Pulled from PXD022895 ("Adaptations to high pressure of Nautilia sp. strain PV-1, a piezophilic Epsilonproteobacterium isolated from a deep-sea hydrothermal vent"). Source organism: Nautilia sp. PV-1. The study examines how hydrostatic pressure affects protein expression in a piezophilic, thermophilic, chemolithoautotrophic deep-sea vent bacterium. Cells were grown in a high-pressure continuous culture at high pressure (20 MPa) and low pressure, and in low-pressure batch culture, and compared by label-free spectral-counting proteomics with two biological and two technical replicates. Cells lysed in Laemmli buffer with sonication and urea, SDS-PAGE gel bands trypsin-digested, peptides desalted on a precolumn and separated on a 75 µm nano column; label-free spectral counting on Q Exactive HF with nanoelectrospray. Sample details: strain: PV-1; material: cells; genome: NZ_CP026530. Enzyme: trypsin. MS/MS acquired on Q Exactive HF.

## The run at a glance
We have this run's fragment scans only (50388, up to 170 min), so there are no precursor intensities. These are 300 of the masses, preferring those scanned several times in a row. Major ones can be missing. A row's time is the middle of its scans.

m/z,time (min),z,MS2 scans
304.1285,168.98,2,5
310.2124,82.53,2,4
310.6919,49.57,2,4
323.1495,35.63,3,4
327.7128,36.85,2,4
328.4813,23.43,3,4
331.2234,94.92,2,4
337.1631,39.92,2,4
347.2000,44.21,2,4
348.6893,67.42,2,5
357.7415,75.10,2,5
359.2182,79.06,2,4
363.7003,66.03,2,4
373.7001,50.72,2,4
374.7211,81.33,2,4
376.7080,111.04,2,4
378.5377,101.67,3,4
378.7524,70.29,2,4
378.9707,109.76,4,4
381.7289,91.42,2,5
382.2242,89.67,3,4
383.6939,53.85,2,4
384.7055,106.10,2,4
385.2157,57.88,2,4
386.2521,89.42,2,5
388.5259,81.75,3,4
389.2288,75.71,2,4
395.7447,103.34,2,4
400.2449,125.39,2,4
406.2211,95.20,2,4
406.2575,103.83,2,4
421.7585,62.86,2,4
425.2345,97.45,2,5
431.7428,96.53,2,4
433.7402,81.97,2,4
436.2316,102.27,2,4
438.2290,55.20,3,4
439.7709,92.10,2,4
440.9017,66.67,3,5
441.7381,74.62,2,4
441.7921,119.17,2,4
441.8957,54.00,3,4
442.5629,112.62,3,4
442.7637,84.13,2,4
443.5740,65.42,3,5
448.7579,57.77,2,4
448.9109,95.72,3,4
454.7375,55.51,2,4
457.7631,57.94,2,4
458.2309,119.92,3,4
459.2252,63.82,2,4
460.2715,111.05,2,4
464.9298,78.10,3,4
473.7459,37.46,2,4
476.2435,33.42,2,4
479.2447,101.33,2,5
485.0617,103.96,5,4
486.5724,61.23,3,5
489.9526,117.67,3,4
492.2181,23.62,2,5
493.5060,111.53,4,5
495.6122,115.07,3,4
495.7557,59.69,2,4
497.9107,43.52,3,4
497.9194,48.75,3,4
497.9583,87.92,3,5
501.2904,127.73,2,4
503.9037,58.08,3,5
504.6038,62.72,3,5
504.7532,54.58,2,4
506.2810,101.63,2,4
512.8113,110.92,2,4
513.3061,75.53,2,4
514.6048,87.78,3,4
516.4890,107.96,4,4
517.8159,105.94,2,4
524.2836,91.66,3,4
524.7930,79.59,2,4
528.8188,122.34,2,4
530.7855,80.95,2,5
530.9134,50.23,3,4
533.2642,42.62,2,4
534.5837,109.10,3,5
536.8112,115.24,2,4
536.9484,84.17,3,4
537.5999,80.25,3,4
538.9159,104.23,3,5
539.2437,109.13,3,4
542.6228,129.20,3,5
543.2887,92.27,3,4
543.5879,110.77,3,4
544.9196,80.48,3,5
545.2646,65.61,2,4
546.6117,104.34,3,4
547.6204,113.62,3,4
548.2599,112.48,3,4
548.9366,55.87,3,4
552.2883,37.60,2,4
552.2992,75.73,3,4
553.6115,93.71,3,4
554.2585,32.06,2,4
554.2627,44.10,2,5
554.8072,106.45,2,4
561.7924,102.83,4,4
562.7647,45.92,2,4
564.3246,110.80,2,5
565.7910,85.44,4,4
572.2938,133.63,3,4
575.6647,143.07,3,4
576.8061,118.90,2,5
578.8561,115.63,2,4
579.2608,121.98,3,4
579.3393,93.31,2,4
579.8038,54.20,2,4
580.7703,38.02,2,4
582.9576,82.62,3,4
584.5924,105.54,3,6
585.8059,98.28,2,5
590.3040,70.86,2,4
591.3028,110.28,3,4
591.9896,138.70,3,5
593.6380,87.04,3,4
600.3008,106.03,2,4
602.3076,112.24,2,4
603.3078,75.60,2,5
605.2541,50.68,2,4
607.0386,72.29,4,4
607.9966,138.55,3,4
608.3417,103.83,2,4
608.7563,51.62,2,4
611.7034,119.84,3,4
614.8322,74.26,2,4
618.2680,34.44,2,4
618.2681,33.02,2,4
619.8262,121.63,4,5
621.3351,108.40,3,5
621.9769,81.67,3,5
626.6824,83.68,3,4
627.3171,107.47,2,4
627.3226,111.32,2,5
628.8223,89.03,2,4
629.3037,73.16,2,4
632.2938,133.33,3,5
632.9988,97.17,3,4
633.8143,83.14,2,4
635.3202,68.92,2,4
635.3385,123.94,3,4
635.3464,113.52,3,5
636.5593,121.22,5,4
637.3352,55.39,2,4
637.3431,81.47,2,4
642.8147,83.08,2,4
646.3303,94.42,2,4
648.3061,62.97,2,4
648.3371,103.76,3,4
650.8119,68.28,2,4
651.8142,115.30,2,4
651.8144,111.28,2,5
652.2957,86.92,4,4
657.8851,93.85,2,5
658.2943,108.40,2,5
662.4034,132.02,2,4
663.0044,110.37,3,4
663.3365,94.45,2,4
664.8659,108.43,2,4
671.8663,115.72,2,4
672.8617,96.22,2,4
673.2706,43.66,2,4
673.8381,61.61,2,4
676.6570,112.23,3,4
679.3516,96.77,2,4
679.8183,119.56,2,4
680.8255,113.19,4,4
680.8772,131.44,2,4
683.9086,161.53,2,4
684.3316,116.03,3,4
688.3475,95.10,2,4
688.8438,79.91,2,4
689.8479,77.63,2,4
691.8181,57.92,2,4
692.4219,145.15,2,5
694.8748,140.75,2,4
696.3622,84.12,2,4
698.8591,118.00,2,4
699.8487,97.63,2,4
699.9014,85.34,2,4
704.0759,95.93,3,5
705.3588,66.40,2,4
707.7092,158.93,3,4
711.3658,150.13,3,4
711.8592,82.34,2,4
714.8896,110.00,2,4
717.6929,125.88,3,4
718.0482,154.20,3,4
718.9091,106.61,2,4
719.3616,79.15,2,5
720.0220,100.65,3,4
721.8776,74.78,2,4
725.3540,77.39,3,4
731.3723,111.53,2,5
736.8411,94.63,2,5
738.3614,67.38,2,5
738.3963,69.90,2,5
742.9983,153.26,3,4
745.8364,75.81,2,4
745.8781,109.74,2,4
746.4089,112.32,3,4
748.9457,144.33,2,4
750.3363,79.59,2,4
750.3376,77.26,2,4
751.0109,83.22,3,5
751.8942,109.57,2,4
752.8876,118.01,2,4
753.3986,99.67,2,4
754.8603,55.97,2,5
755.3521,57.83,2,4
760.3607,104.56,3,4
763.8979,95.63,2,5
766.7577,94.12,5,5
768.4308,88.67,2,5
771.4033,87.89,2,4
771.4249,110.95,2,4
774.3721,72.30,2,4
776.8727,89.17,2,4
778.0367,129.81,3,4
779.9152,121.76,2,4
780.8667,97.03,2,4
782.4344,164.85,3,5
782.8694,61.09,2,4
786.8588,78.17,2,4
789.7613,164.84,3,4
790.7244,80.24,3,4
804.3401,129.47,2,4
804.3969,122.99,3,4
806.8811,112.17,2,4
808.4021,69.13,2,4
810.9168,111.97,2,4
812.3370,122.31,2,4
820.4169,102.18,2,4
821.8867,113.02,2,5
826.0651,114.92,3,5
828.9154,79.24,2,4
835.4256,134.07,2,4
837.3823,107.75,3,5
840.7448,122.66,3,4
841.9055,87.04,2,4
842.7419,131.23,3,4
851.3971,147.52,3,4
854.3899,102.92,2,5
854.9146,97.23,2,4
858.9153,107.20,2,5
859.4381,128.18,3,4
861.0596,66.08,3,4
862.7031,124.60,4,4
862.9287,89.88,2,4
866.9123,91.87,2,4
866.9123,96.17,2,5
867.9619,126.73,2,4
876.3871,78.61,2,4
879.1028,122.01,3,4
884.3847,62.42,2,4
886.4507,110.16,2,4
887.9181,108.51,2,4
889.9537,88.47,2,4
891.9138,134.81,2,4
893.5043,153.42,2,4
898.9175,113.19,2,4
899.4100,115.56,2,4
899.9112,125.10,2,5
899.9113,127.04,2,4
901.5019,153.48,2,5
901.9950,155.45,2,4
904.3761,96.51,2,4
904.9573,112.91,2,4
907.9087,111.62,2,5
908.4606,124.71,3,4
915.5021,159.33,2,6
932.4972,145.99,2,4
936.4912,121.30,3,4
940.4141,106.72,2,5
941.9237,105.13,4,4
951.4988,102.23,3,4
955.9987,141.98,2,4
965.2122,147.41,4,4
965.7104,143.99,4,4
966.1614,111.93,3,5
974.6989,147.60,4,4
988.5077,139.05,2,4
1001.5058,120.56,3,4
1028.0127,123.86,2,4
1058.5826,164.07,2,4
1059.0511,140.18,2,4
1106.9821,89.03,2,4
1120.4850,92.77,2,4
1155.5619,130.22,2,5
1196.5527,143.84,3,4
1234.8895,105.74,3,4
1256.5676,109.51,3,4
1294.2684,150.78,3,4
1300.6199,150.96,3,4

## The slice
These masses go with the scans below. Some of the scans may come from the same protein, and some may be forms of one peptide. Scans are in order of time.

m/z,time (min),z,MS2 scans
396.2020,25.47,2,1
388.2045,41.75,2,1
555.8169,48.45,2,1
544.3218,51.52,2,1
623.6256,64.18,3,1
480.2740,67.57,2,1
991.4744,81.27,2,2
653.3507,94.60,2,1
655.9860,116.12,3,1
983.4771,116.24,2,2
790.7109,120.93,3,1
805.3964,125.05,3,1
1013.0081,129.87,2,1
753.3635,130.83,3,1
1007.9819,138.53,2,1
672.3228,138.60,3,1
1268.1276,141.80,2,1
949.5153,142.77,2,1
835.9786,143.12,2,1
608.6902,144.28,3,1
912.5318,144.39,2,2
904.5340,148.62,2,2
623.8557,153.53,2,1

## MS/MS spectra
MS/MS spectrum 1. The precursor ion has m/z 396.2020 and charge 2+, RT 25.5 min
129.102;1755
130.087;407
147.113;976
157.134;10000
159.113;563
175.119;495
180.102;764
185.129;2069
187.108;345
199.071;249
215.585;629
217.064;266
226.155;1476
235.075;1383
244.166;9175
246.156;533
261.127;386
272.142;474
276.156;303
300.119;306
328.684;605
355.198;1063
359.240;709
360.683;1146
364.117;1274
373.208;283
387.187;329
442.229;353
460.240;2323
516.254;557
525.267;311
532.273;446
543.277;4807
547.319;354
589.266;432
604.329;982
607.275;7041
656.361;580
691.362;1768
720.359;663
Possible peptides:
1. ALM(+15.99)SEPK	confident, 99%
Source protein: High affinity branched-chain amino acid ABC transporter, ATP-binding protein (NAMH_0211, B9L7M6, Nautilia profundicola)
Matched peaks:
m/z 147.113: y1+
m/z 244.166: y2+
m/z 373.208: y3+
m/z 460.240: y4+
m/z 607.275: y5+
m/z 720.359: y6+
m/z 360.683: y6++
m/z 185.129: b2+
m/z 129.102: y1-H2O+
m/z 130.087: y1-NH3+
m/z 226.155: y2-H2O+
m/z 355.198: y3-H2O+
m/z 442.229: y4-H2O+
m/z 543.277: y5-CH4SO+
m/z 589.266: y5-H2O+
m/z 656.361: y6-CH4SO+
m/z 328.684: y6-CH4SO++
m/z 157.134: a2+
m/z 217.064: int(M(+15.99)S-H2O)
m/z 235.075: int(M(+15.99)S)
m/z 261.127: int(LM(+15.99))
m/z 364.117: int(M(+15.99)SE)

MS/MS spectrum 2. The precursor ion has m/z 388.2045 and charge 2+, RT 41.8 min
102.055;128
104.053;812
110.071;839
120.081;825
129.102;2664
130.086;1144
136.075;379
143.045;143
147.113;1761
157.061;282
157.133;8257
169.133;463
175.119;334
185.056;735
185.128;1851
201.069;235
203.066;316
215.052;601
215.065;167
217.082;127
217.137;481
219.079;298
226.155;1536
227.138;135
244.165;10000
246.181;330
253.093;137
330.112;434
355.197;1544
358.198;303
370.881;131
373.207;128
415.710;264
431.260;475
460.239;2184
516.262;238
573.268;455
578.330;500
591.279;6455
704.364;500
Compared with scan 1, the neutral mass is about 16.00 Da lighter. Recurring here: that scan's b2+, y1+, y2+, y3+ and y4+. Shifted by that mass: that scan's y5+ to 591.279, y6+ to 704.364.
Possible peptides:
1. ALMSEPK	confident, 99%
Source protein: High affinity branched-chain amino acid ABC transporter, ATP-binding protein (NAMH_0211, B9L7M6, Nautilia profundicola)
Matched peaks:
m/z 147.113: y1+
m/z 244.165: y2+
m/z 373.207: y3+
m/z 460.239: y4+
m/z 591.279: y5+
m/z 704.364: y6+
m/z 185.128: b2+
m/z 129.102: y1-H2O+
m/z 130.086: y1-NH3+
m/z 226.155: y2-H2O+
m/z 227.138: y2-NH3+
m/z 355.197: y3-H2O+
m/z 573.268: y5-H2O+
m/z 157.133: a2+
m/z 201.069: int(MS-H2O)
m/z 217.082: int(SE)
m/z 219.079: int(MS)
m/z 102.055: immonium E
m/z 104.053: immonium M

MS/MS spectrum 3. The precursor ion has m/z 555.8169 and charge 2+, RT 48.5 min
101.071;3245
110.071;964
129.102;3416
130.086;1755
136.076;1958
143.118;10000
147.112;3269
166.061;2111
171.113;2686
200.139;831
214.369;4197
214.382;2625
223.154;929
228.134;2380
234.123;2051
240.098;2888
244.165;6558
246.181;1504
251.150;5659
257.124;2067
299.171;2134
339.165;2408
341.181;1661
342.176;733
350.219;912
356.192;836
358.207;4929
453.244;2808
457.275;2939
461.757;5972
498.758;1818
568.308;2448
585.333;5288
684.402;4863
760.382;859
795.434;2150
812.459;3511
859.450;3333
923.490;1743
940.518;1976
Possible peptides:
1. GIQQVQVNPK	confident, 99%
Source protein: Type II secretion system protein E (NAMH_1148, B9LA86, Nautilia profundicola)
Matched peaks:
m/z 147.112: y1+
m/z 244.165: y2+
m/z 358.207: y3+
m/z 457.275: y4+
m/z 585.333: y5+
m/z 684.402: y6+
m/z 812.459: y7+
m/z 940.518: y8+
m/z 171.113: b2+
m/z 299.171: b3+
m/z 129.102: y1-H2O+
m/z 130.086: y1-NH3+
m/z 341.181: y3-NH3+
m/z 568.308: y5-NH3+
m/z 795.434: y7-NH3+
m/z 923.490: y8-NH3+
m/z 143.118: a2+
m/z 200.139: int(QV-CO)
m/z 228.134: int(QV)
m/z 257.124: int(QQ)
m/z 342.176: int(QVN)
m/z 356.192: int(QQV)
m/z 101.071: immonium Q

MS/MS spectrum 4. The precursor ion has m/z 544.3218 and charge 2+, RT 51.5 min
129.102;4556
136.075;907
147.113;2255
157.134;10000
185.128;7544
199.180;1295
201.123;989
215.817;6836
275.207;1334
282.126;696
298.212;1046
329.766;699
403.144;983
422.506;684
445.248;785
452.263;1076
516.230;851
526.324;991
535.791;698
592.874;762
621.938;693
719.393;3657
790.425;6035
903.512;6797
Possible peptides:
1. ALLASDEIKK	confident, 99%
Source protein: High affinity branched-chain amino acid ABC transporter, ATP-binding protein (NAMH_0211, B9L7M6, Nautilia profundicola)
Matched peaks:
m/z 147.113: y1+
m/z 275.207: y2+
m/z 719.393: y6+
m/z 790.425: y7+
m/z 903.512: y8+
m/z 452.263: y8++
m/z 185.128: b2+
m/z 298.212: b3+
m/z 129.102: y1-H2O+
m/z 157.134: a2+
m/z 403.144: int(ASDE)

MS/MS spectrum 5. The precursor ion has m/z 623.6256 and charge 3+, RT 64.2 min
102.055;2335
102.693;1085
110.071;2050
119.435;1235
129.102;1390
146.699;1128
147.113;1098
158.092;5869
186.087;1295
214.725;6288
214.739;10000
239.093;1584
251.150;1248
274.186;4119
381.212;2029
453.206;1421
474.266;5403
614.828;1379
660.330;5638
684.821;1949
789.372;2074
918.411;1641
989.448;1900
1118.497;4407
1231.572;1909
Possible peptides:
1. NASDIHIEAEEGEAEVR	confident, 99%
Source protein: Type II secretion system protein E (NAMH_1148, B9LA86, Nautilia profundicola)
Matched peaks:
m/z 274.186: y2+
m/z 474.266: y4+
m/z 660.330: y6+
m/z 789.372: y7+
m/z 918.411: y8+
m/z 989.448: y9+
m/z 1118.497: y10+
m/z 1231.572: y11+
m/z 684.821: y12++
m/z 186.087: b2+
m/z 158.092: a2+
m/z 251.150: int(IH)
m/z 453.206: int(SDIH)
m/z 102.055: immonium E
m/z 110.071: immonium H

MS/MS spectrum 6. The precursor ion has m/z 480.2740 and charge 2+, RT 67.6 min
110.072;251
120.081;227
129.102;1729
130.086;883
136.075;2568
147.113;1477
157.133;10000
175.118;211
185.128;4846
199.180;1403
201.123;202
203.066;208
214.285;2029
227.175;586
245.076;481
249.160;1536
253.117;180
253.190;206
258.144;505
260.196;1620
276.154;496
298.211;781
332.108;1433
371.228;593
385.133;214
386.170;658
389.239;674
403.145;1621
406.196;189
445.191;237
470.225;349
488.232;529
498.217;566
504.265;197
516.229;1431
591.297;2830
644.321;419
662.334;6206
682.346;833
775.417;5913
Against scan 4, this peptide measures about 128.10 Da lighter. Shared peaks include scan 4's b2+, b3+ and y1+. Moved by the same mass: scan 4's y6+ to 591.297 (y5+ here), y7+ to 662.334 (y6+ here), y8+ to 775.417 (y7+ here).
Possible peptides:
1. ALLASDEIK	confident, 99%
Source protein: High affinity branched-chain amino acid ABC transporter, ATP-binding protein (NAMH_0211, B9L7M6, Nautilia profundicola)
Matched peaks:
m/z 147.113: y1+
m/z 260.196: y2+
m/z 389.239: y3+
m/z 504.265: y4+
m/z 591.297: y5+
m/z 662.334: y6+
m/z 775.417: y7+
m/z 185.128: b2+
m/z 298.211: b3+
m/z 129.102: y1-H2O+
m/z 130.086: y1-NH3+
m/z 371.228: y3-H2O+
m/z 644.321: y6-H2O+
m/z 157.133: a2+
m/z 199.180: int(LL-CO)
m/z 203.066: int(SD)
m/z 227.175: int(LL)
m/z 245.076: int(DE)
m/z 332.108: int(SDE)
m/z 403.145: int(ASDE)
m/z 445.191: int(SDEI)

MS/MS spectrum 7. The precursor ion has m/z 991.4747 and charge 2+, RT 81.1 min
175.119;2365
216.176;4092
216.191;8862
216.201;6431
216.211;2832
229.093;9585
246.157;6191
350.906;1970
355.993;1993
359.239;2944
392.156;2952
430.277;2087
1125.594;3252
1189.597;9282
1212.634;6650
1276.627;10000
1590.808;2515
Possible peptides:
1. NNYGGSLSGGEQQM(+15.99)LAIAR	probable, 90%
Source protein: High affinity branched-chain amino acid ABC transporter, ATP-binding protein (NAMH_0211, B9L7M6, Nautilia profundicola)
Matched peaks:
m/z 175.119: y1+
m/z 246.157: y2+
m/z 359.239: y3+
m/z 430.277: y4+
m/z 1189.597: y11+
m/z 1276.627: y12+
m/z 229.093: b2+
m/z 392.156: b3+
m/z 1125.594: y11-CH4SO+
m/z 1212.634: y12-CH4SO+

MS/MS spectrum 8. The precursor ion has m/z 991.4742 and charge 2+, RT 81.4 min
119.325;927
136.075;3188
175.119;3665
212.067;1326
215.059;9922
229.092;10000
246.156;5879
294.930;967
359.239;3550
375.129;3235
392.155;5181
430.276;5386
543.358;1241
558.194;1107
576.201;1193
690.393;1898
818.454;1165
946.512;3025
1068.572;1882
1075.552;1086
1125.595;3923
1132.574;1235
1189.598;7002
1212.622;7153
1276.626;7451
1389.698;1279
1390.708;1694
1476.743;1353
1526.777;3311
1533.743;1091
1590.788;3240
Same precursor as scan 7 and at about the same time. Shared peaks include that scan's b2+, b3+, y1+, y2+, y3+, y4+, y11+ and y12+.
Possible peptides:
1. NNYGGSLSGGEQQM(+15.99)LAIAR	confident, 99%
Source protein: High affinity branched-chain amino acid ABC transporter, ATP-binding protein (NAMH_0211, B9L7M6, Nautilia profundicola)
Matched peaks:
m/z 175.119: y1+
m/z 246.156: y2+
m/z 359.239: y3+
m/z 430.276: y4+
m/z 543.358: y5+
m/z 690.393: y6+
m/z 818.454: y7+
m/z 946.512: y8+
m/z 1075.552: y9+
m/z 1132.574: y10+
m/z 1189.598: y11+
m/z 1276.626: y12+
m/z 1389.698: y13+
m/z 1476.743: y14+
m/z 1590.788: y16+
m/z 229.092: b2+
m/z 392.155: b3+
m/z 1068.572: y10-CH4SO+
m/z 1125.595: y11-CH4SO+
m/z 1212.622: y12-CH4SO+
m/z 212.067: b2-NH3+
m/z 375.129: b3-NH3+
m/z 576.201: b6-NH3+
m/z 136.075: immonium Y
m/z 1390.708: y13+ 13C

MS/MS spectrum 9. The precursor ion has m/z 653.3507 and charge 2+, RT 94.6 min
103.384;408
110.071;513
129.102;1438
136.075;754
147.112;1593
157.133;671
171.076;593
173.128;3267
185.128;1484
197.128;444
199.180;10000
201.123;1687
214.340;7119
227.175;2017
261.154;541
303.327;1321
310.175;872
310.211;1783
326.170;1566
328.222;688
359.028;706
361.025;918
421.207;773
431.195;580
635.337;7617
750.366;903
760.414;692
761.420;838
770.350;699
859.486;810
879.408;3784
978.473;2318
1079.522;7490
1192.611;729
Possible peptides:
1. IITVEDPVEYK	confident, 99%
Source protein: Type II secretion system protein E (NAMH_1148, B9LA86, Nautilia profundicola)
Matched peaks:
m/z 147.112: y1+
m/z 310.175: y2+
m/z 635.337: y5+
m/z 750.366: y6+
m/z 879.408: y7+
m/z 978.473: y8+
m/z 1079.522: y9+
m/z 1192.611: y10+
m/z 227.175: b2+
m/z 328.222: b3+
m/z 129.102: y1-H2O+
m/z 421.207: y3-H2O+
m/z 310.211: b3-H2O+
m/z 199.180: a2+
m/z 173.128: int(TV-CO)
m/z 197.128: int(PV)
m/z 201.123: int(TV)
m/z 326.170: int(PVE)
m/z 136.075: immonium Y

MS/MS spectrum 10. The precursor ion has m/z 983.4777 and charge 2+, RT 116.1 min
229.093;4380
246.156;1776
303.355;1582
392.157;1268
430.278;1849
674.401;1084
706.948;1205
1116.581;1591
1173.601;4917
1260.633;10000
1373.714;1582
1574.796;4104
Relative to scan 8, this peptide measures about 15.99 Da lighter. The peaks in common include scan 8's b2+, b3+, y2+ and y4+. Shifted by that mass: scan 8's y6+ to 674.401, y10+ to 1116.581, y11+ to 1173.601, y12+ to 1260.633, y13+ to 1373.714.
Possible peptides:
1. NNYGGSLSGGEQQMLAIAR	confident, 99%
Source protein: High affinity branched-chain amino acid ABC transporter, ATP-binding protein (NAMH_0211, B9L7M6, Nautilia profundicola)
Matched peaks:
m/z 246.156: y2+
m/z 430.278: y4+
m/z 674.401: y6+
m/z 1116.581: y10+
m/z 1173.601: y11+
m/z 1260.633: y12+
m/z 1373.714: y13+
m/z 1574.796: y16+
m/z 229.093: b2+
m/z 392.157: b3+

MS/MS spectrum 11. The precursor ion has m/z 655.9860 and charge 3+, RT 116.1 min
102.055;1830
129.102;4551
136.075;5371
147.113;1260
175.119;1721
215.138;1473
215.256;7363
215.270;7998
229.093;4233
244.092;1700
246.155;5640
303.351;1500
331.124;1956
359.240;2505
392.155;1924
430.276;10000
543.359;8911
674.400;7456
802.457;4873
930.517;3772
The same neutral mass as scan 10, at another charge and at about the same time. The peaks in common include that scan's b2+, b3+, y2+, y4+ and y6+.
Possible peptides:
1. NNYGGSLSGGEQQMLAIAR	confident, 99%
Source protein: High affinity branched-chain amino acid ABC transporter, ATP-binding protein (NAMH_0211, B9L7M6, Nautilia profundicola)
Matched peaks:
m/z 175.119: y1+
m/z 246.155: y2+
m/z 359.240: y3+
m/z 430.276: y4+
m/z 543.359: y5+
m/z 674.400: y6+
m/z 802.457: y7+
m/z 930.517: y8+
m/z 229.093: b2+
m/z 392.155: b3+
m/z 244.092: int(GGE)
m/z 331.124: int(SGGE)
m/z 102.055: immonium E
m/z 136.075: immonium Y

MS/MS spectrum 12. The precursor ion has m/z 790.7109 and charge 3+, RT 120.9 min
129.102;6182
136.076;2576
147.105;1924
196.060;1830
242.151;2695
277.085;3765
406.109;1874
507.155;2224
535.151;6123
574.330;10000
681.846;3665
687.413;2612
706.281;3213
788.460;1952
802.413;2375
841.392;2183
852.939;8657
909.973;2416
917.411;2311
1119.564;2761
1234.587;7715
Possible peptides:
1. EM(+15.99)M(+15.99)EITGAIKDDTDTIVNSVR	probable, 90%
Source protein: MgpA protein (NAMH_1550, B9L6F1, Nautilia profundicola)
Matched peaks:
m/z 574.330: y5+
m/z 687.413: y6+
m/z 788.460: y7+
m/z 1119.564: y10+
m/z 1234.587: y11+
m/z 681.846: y12++
m/z 802.413: y15++
m/z 852.939: y16++
m/z 277.085: b2+
m/z 406.109: b3-H2O+
m/z 535.151: b4-H2O+
m/z 242.151: int(GAI)

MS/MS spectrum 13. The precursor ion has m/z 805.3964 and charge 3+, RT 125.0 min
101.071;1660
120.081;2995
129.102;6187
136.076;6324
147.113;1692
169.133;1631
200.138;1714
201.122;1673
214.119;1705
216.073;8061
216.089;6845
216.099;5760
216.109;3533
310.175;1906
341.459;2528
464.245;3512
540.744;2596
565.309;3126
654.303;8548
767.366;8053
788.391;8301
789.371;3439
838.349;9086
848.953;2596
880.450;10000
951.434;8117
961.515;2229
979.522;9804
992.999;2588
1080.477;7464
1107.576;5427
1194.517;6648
Possible peptides:
1. RFC(+57.02)STEGIENLQVLSDFRDK	confident, 99%
Source protein: Thiol peroxidase (tpx, B9L725, Nautilia profundicola)
Matched peaks:
m/z 147.113: y1+
m/z 565.309: y4+
m/z 767.366: y6+
m/z 880.450: y7+
m/z 979.522: y8+
m/z 1107.576: y9+
m/z 838.349: b7+
m/z 951.434: b8+
m/z 1080.477: b9+
m/z 540.744: b9++
m/z 1194.517: b10+
m/z 654.303: b11++
m/z 129.102: y1-H2O+
m/z 961.515: y8-H2O+
m/z 201.122: int(LS)
m/z 101.071: immonium Q
m/z 120.081: immonium F

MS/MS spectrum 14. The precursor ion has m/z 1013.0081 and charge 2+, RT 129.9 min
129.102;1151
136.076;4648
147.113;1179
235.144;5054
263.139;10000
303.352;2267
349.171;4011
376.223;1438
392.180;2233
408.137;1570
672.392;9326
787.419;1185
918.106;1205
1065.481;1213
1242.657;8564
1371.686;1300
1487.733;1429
Possible peptides:
1. YVLYDEPTSGLDPIISDK	probable, 90%
Source protein: Toluene tolerance protein ttg2a (NAMH_0591, B9L8P9, Nautilia profundicola)
Matched peaks:
m/z 147.113: y1+
m/z 349.171: y3+
m/z 672.392: y6+
m/z 787.419: y7+
m/z 1242.657: y12+
m/z 1371.686: y13+
m/z 263.139: b2+
m/z 376.223: b3+
m/z 129.102: y1-H2O+
m/z 235.144: a2+
m/z 392.180: int(LYD)
m/z 408.137: int(YDE)
m/z 136.076: immonium Y

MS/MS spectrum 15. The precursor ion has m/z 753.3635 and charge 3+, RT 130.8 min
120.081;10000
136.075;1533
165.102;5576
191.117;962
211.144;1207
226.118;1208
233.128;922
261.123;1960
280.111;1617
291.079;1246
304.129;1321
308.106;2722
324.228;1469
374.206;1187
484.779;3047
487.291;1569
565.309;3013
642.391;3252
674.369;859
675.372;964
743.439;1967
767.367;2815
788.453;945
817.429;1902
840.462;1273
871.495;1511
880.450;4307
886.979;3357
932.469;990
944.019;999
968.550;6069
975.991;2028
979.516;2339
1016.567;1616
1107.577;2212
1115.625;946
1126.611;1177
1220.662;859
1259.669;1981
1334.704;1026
Compared with scan 13, this peptide measures about 156.10 Da lighter. The peaks in common include that scan's y4+, y6+, y7+, y8+ and y9+.
Possible peptides:
1. FC(+57.02)STEGIENLQVLSDFRDK	confident, 99%
Source protein: Thiol peroxidase (tpx, B9L725, Nautilia profundicola)
Matched peaks:
m/z 565.309: y4+
m/z 767.367: y6+
m/z 880.450: y7+
m/z 979.516: y8+
m/z 1107.577: y9+
m/z 1220.662: y10+
m/z 1334.704: y11+
m/z 817.429: y14++
m/z 932.469: y16++
m/z 975.991: y17++
m/z 308.106: b2+
m/z 280.111: a2+
m/z 120.081: immonium F
Probably co-isolated: YPILPTTTIGSFPQTPELRK, charge 3, m/z 753.75; its peaks: b2+ 261.123, b3+ 374.206, b4+ 487.291, y5+ 642.391, y6+ 743.439, y7+ 871.495, y8+ 968.550, y9+ 1115.625, y11+ 1259.669

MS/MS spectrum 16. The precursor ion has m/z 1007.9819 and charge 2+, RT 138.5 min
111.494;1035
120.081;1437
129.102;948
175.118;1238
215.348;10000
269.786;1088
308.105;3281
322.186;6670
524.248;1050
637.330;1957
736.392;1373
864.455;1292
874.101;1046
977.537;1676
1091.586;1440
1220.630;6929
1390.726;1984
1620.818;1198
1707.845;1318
Compared with scan 15, this peptide measures about 243.12 Da lighter. Shared peaks include that scan's b2+. Moved by the same mass: that scan's y4+ to 322.186 (y2+ here), y6+ to 524.248 (y4+ here), y7+ to 637.330 (y5+ here), y8+ to 736.392 (y6+ here), y9+ to 864.455 (y7+ here).
Possible peptides:
1. FC(+57.02)STEGIENLQVLSDFR	confident, 99%
Source protein: Thiol peroxidase (tpx, B9L725, Nautilia profundicola)
Matched peaks:
m/z 175.118: y1+
m/z 322.186: y2+
m/z 524.248: y4+
m/z 637.330: y5+
m/z 736.392: y6+
m/z 864.455: y7+
m/z 977.537: y8+
m/z 1091.586: y9+
m/z 1220.630: y10+
m/z 1390.726: y12+
m/z 1620.818: y14+
m/z 1707.845: y15+
m/z 308.105: b2+
m/z 120.081: immonium F

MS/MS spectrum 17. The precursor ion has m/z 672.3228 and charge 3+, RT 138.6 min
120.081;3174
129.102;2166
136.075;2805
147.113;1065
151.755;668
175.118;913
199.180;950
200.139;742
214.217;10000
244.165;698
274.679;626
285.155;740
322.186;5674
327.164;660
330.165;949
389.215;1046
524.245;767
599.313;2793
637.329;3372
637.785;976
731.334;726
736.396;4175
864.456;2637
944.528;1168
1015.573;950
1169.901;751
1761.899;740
The same neutral mass as scan 16, in a different charge state and at about the same time. Recurring here: that scan's y1+, y2+, y4+, y5+, y6+ and y7+.
Possible peptides:
1. FC(+57.02)STEGIENLQVLSDFR	probable, 90%
Source protein: Thiol peroxidase (tpx, B9L725, Nautilia profundicola)
Matched peaks:
m/z 175.118: y1+
m/z 322.186: y2+
m/z 524.245: y4+
m/z 637.329: y5+
m/z 736.396: y6+
m/z 864.456: y7+
m/z 120.081: immonium F

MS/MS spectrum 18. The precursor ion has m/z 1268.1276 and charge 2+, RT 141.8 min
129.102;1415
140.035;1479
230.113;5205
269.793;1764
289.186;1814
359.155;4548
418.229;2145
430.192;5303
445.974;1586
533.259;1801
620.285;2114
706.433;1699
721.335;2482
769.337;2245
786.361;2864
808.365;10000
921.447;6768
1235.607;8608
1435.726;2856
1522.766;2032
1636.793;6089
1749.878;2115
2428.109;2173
Possible peptides: not identified

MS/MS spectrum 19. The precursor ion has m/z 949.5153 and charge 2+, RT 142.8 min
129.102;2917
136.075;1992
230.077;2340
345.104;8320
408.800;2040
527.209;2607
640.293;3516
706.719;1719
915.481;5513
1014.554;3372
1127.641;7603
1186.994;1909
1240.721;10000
Possible peptides:
1. NDDVTILLVEQNAAAALK	probable, 90%
Source protein: High affinity branched-chain amino acid ABC transporter, ATP-binding protein (NAMH_0211, B9L7M6, Nautilia profundicola)
Matched peaks:
m/z 915.481: y9+
m/z 1014.554: y10+
m/z 1127.641: y11+
m/z 1240.721: y12+
m/z 230.077: b2+
m/z 345.104: b3+
m/z 129.102: y1-H2O+
m/z 527.209: b5-H2O+
m/z 640.293: b6-H2O+

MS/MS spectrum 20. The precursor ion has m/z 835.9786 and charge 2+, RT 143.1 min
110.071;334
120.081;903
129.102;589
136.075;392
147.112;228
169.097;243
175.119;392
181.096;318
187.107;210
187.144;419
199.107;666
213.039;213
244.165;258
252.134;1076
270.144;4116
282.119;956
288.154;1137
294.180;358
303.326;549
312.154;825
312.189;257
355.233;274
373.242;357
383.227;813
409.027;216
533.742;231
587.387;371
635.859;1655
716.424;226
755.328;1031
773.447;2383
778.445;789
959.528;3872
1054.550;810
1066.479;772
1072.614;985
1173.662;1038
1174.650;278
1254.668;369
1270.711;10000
Possible peptides:
1. VSTLPTIWGESIVIR	confident, 99%
Source protein: Type II secretion system protein E (NAMH_1148, B9LA86, Nautilia profundicola)
Matched peaks:
m/z 175.119: y1+
m/z 587.387: y5+
m/z 716.424: y6+
m/z 773.447: y7+
m/z 959.528: y8+
m/z 1072.614: y9+
m/z 1173.662: y10+
m/z 1270.711: y11+
m/z 635.859: y11++
m/z 187.107: b2+
m/z 288.154: b3+
m/z 169.097: b2-H2O+
m/z 270.144: b3-H2O+
m/z 383.227: b4-H2O+
m/z 181.096: int(PT-H2O)
m/z 199.107: int(PT)
m/z 294.180: int(TLP-H2O)
m/z 312.189: int(TLP)

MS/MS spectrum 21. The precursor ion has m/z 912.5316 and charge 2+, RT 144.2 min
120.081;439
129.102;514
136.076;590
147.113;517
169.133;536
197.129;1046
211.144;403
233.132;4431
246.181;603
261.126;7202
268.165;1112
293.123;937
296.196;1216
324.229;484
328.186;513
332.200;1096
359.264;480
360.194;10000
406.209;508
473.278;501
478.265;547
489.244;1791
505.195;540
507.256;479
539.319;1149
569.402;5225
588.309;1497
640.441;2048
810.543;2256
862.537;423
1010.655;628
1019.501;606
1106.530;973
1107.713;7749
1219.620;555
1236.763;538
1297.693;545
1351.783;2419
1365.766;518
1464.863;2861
Possible peptides:
1. M(+15.99)LVLDEPSLGLAPIIVK	confident, 99%
Source protein: High affinity branched-chain amino acid ABC transporter, ATP-binding protein (NAMH_0211, B9L7M6, Nautilia profundicola)
Matched peaks:
m/z 147.113: y1+
m/z 246.181: y2+
m/z 359.264: y3+
m/z 569.402: y5+
m/z 640.441: y6+
m/z 810.543: y8+
m/z 1010.655: y10+
m/z 1107.713: y11+
m/z 1236.763: y12+
m/z 1351.783: y13+
m/z 1464.863: y14+
m/z 261.126: b2+
m/z 360.194: b3+
m/z 473.278: b4+
m/z 588.309: b5+
m/z 129.102: y1-H2O+
m/z 197.129: b2-CH4SO+
m/z 296.196: b3-CH4SO+
m/z 233.132: a2+
m/z 332.200: a3+
m/z 211.144: int(PI)
m/z 324.229: int(PII)
m/z 328.186: int(VLD)
m/z 539.319: int(PSLGLA)

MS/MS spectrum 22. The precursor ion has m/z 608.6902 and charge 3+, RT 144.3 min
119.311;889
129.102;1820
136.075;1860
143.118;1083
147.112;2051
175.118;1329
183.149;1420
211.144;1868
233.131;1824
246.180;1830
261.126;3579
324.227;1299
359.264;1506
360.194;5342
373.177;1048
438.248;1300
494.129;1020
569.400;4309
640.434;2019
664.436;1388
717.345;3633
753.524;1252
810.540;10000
Same neutral mass as scan 21, in a different charge state and at about the same time. Recurring here: that scan's b2+, b3+, y1+, y2+, y3+, y5+, y6+ and y8+.
Possible peptides:
1. M(+15.99)LVLDEPSLGLAPIIVK	confident, 99%
Source protein: High affinity branched-chain amino acid ABC transporter, ATP-binding protein (NAMH_0211, B9L7M6, Nautilia profundicola)
Matched peaks:
m/z 147.112: y1+
m/z 246.180: y2+
m/z 359.264: y3+
m/z 569.400: y5+
m/z 640.434: y6+
m/z 753.524: y7+
m/z 810.540: y8+
m/z 261.126: b2+
m/z 360.194: b3+
m/z 717.345: b6+
m/z 129.102: y1-H2O+
m/z 233.131: a2+
m/z 183.149: int(PI-CO)
m/z 211.144: int(PI)
m/z 324.227: int(PII)

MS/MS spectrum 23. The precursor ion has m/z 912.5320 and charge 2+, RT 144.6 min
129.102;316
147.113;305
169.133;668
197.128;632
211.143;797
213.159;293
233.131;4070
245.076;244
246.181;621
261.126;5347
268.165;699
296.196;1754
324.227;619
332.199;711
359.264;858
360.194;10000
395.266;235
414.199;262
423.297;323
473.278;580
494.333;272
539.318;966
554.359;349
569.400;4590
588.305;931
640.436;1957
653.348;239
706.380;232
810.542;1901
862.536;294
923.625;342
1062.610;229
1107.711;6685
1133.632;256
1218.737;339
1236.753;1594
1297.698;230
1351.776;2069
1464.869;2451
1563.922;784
The same neutral mass as scan 22, at another charge and at about the same time. Recurring here: scan 22's b2+, b3+, y1+, y2+, y3+, y5+, y6+ and y8+.
Possible peptides:
1. M(+15.99)LVLDEPSLGLAPIIVK	confident, 99%
Source protein: High affinity branched-chain amino acid ABC transporter, ATP-binding protein (NAMH_0211, B9L7M6, Nautilia profundicola)
Matched peaks:
m/z 147.113: y1+
m/z 246.181: y2+
m/z 359.264: y3+
m/z 569.400: y5+
m/z 640.436: y6+
m/z 810.542: y8+
m/z 923.625: y9+
m/z 1107.711: y11+
m/z 554.359: y11++
m/z 1236.753: y12+
m/z 1351.776: y13+
m/z 1464.869: y14+
m/z 1563.922: y15+
m/z 261.126: b2+
m/z 360.194: b3+
m/z 473.278: b4+
m/z 588.305: b5+
m/z 129.102: y1-H2O+
m/z 1218.737: y12-H2O+
m/z 197.128: b2-CH4SO+
m/z 296.196: b3-CH4SO+
m/z 653.348: b6-CH4SO+
m/z 233.131: a2+
m/z 332.199: a3+
m/z 211.143: int(PI)
m/z 213.159: int(LV)
m/z 245.076: int(DE)
m/z 324.227: int(PII)
m/z 395.266: int(LAPI)
m/z 423.297: int(PIIV)
m/z 539.318: int(PSLGLA)

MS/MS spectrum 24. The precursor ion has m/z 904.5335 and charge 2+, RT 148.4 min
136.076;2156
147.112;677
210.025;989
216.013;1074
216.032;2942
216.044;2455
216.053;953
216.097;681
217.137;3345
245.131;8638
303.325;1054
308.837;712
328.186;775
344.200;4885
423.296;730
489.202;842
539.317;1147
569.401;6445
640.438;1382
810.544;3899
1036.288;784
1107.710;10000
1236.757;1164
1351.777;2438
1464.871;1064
Against scan 21, this peptide measures about 16.00 Da lighter. Recurring here: scan 21's y1+, y5+, y6+, y8+, y11+, y12+, y13+ and y14+. Shifted by that mass: that scan's b2+ to 245.131, b3+ to 344.200.
Possible peptides:
1. MLVLDEPSLGLAPIIVK	confident, 99%
Source protein: High affinity branched-chain amino acid ABC transporter, ATP-binding protein (NAMH_0211, B9L7M6, Nautilia profundicola)
Matched peaks:
m/z 147.112: y1+
m/z 569.401: y5+
m/z 640.438: y6+
m/z 810.544: y8+
m/z 1107.710: y11+
m/z 1236.757: y12+
m/z 1351.777: y13+
m/z 1464.871: y14+
m/z 245.131: b2+
m/z 344.200: b3+
m/z 217.137: a2+
m/z 328.186: int(VLD)
m/z 423.296: int(PIIV)
m/z 539.317: int(PSLGLA)

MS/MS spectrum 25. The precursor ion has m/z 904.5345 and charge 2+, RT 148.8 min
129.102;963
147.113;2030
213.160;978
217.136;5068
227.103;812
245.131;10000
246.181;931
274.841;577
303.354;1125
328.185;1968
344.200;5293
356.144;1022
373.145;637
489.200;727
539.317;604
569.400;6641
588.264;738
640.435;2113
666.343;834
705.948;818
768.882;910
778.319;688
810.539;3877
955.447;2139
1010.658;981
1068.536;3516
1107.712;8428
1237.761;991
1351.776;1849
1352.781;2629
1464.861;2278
Same precursor as scan 24 and at about the same time. Shared peaks include scan 24's b3+, y1+, y5+, y6+, y8+, y11+, y13+ and y14+.
Possible peptides:
1. MLVLDEPSLGLAPIIVK	confident, 99%
Source protein: High affinity branched-chain amino acid ABC transporter, ATP-binding protein (NAMH_0211, B9L7M6, Nautilia profundicola)
Matched peaks:
m/z 147.113: y1+
m/z 246.181: y2+
m/z 569.400: y5+
m/z 640.435: y6+
m/z 810.539: y8+
m/z 1010.658: y10+
m/z 1107.712: y11+
m/z 1351.776: y13+
m/z 1464.861: y14+
m/z 245.131: b2+
m/z 344.200: b3+
m/z 129.102: y1-H2O+
m/z 217.136: a2+
m/z 213.160: int(LV)
m/z 227.103: int(EP)
m/z 328.185: int(VLD)
m/z 539.317: int(PSLGLA)
m/z 1352.781: y13+ 13C

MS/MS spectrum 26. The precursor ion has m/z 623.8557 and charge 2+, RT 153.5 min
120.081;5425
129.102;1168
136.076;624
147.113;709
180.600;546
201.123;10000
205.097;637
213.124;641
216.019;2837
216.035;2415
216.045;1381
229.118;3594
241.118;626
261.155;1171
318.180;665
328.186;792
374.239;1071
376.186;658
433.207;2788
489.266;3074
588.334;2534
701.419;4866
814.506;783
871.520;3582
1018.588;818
Possible peptides:
1. DLFGILVDLNK	confident, 99%
Source protein: High affinity branched-chain amino acid ABC transporter, ATP-binding protein (NAMH_0211, B9L7M6, Nautilia profundicola)
Matched peaks:
m/z 147.113: y1+
m/z 261.155: y2+
m/z 374.239: y3+
m/z 489.266: y4+
m/z 588.334: y5+
m/z 701.419: y6+
m/z 814.506: y7+
m/z 871.520: y8+
m/z 1018.588: y9+
m/z 229.118: b2+
m/z 376.186: b3+
m/z 433.207: b4+
m/z 129.102: y1-H2O+
m/z 201.123: a2+
m/z 205.097: int(FG)
m/z 318.180: int(LFG)
m/z 328.186: int(LVD)
m/z 120.081: immonium F

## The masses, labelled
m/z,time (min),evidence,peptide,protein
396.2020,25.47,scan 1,ALM(+15.99)SEPK,"High affinity branched-chain amino acid ABC transporter, ATP-binding protein (B9L7M6)"
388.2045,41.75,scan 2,ALMSEPK,"High affinity branched-chain amino acid ABC transporter, ATP-binding protein (B9L7M6)"
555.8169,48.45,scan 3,GIQQVQVNPK,Type II secretion system protein E (B9LA86)
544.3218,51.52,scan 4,ALLASDEIKK,"High affinity branched-chain amino acid ABC transporter, ATP-binding protein (B9L7M6)"
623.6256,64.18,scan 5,NASDIHIEAEEGEAEVR,Type II secretion system protein E (B9LA86)
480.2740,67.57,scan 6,ALLASDEIK,"High affinity branched-chain amino acid ABC transporter, ATP-binding protein (B9L7M6)"
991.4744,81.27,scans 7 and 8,NNYGGSLSGGEQQM(+15.99)LAIAR,"High affinity branched-chain amino acid ABC transporter, ATP-binding protein (B9L7M6)"
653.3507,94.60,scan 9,IITVEDPVEYK,Type II secretion system protein E (B9LA86)
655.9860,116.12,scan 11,NNYGGSLSGGEQQMLAIAR,"High affinity branched-chain amino acid ABC transporter, ATP-binding protein (B9L7M6)"
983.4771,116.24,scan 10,NNYGGSLSGGEQQMLAIAR,"High affinity branched-chain amino acid ABC transporter, ATP-binding protein (B9L7M6)"
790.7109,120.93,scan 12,EM(+15.99)M(+15.99)EITGAIKDDTDTIVNSVR,MgpA protein (B9L6F1)
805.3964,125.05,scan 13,RFC(+57.02)STEGIENLQVLSDFRDK,tpx
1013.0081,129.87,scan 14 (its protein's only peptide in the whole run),YVLYDEPTSGLDPIISDK,Toluene tolerance protein ttg2a (B9L8P9) (rests on one peptide)
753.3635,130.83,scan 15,FC(+57.02)STEGIENLQVLSDFRDK,tpx
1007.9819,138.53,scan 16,FC(+57.02)STEGIENLQVLSDFR,tpx
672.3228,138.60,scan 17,FC(+57.02)STEGIENLQVLSDFR,tpx
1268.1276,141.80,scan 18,not assigned,-
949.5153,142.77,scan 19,NDDVTILLVEQNAAAALK,"High affinity branched-chain amino acid ABC transporter, ATP-binding protein (B9L7M6)"
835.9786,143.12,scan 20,VSTLPTIWGESIVIR,Type II secretion system protein E (B9LA86)
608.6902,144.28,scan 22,M(+15.99)LVLDEPSLGLAPIIVK,"High affinity branched-chain amino acid ABC transporter, ATP-binding protein (B9L7M6)"
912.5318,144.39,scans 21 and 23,M(+15.99)LVLDEPSLGLAPIIVK,"High affinity branched-chain amino acid ABC transporter, ATP-binding protein (B9L7M6)"
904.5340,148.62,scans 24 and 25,MLVLDEPSLGLAPIIVK,"High affinity branched-chain amino acid ABC transporter, ATP-binding protein (B9L7M6)"
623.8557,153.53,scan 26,DLFGILVDLNK,"High affinity branched-chain amino acid ABC transporter, ATP-binding protein (B9L7M6)"

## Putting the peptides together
- Scans 1, 2, 4, 6, 7, 8, 10, 11, 19, 21, 22, 23, 24, 25 and 26: 7 peptides of High affinity branched-chain amino acid ABC transporter, ATP-binding protein (NAMH_0211, B9L7M6, Nautilia profundicola). These scans cover residues 126-197 and 218-227 of its 232 residues.
- Scans 3, 5, 9 and 20: 4 peptides of Type II secretion system protein E (NAMH_1148, B9LA86, Nautilia profundicola). These scans cover residues 180-196, 253-267, 330-340 and 343-352 of its 545 residues.
- Scans 13, 15, 16 and 17: 3 peptides of Thiol peroxidase (tpx, B9L725, Nautilia profundicola). These scans cover residues 93-112 of its 172 residues.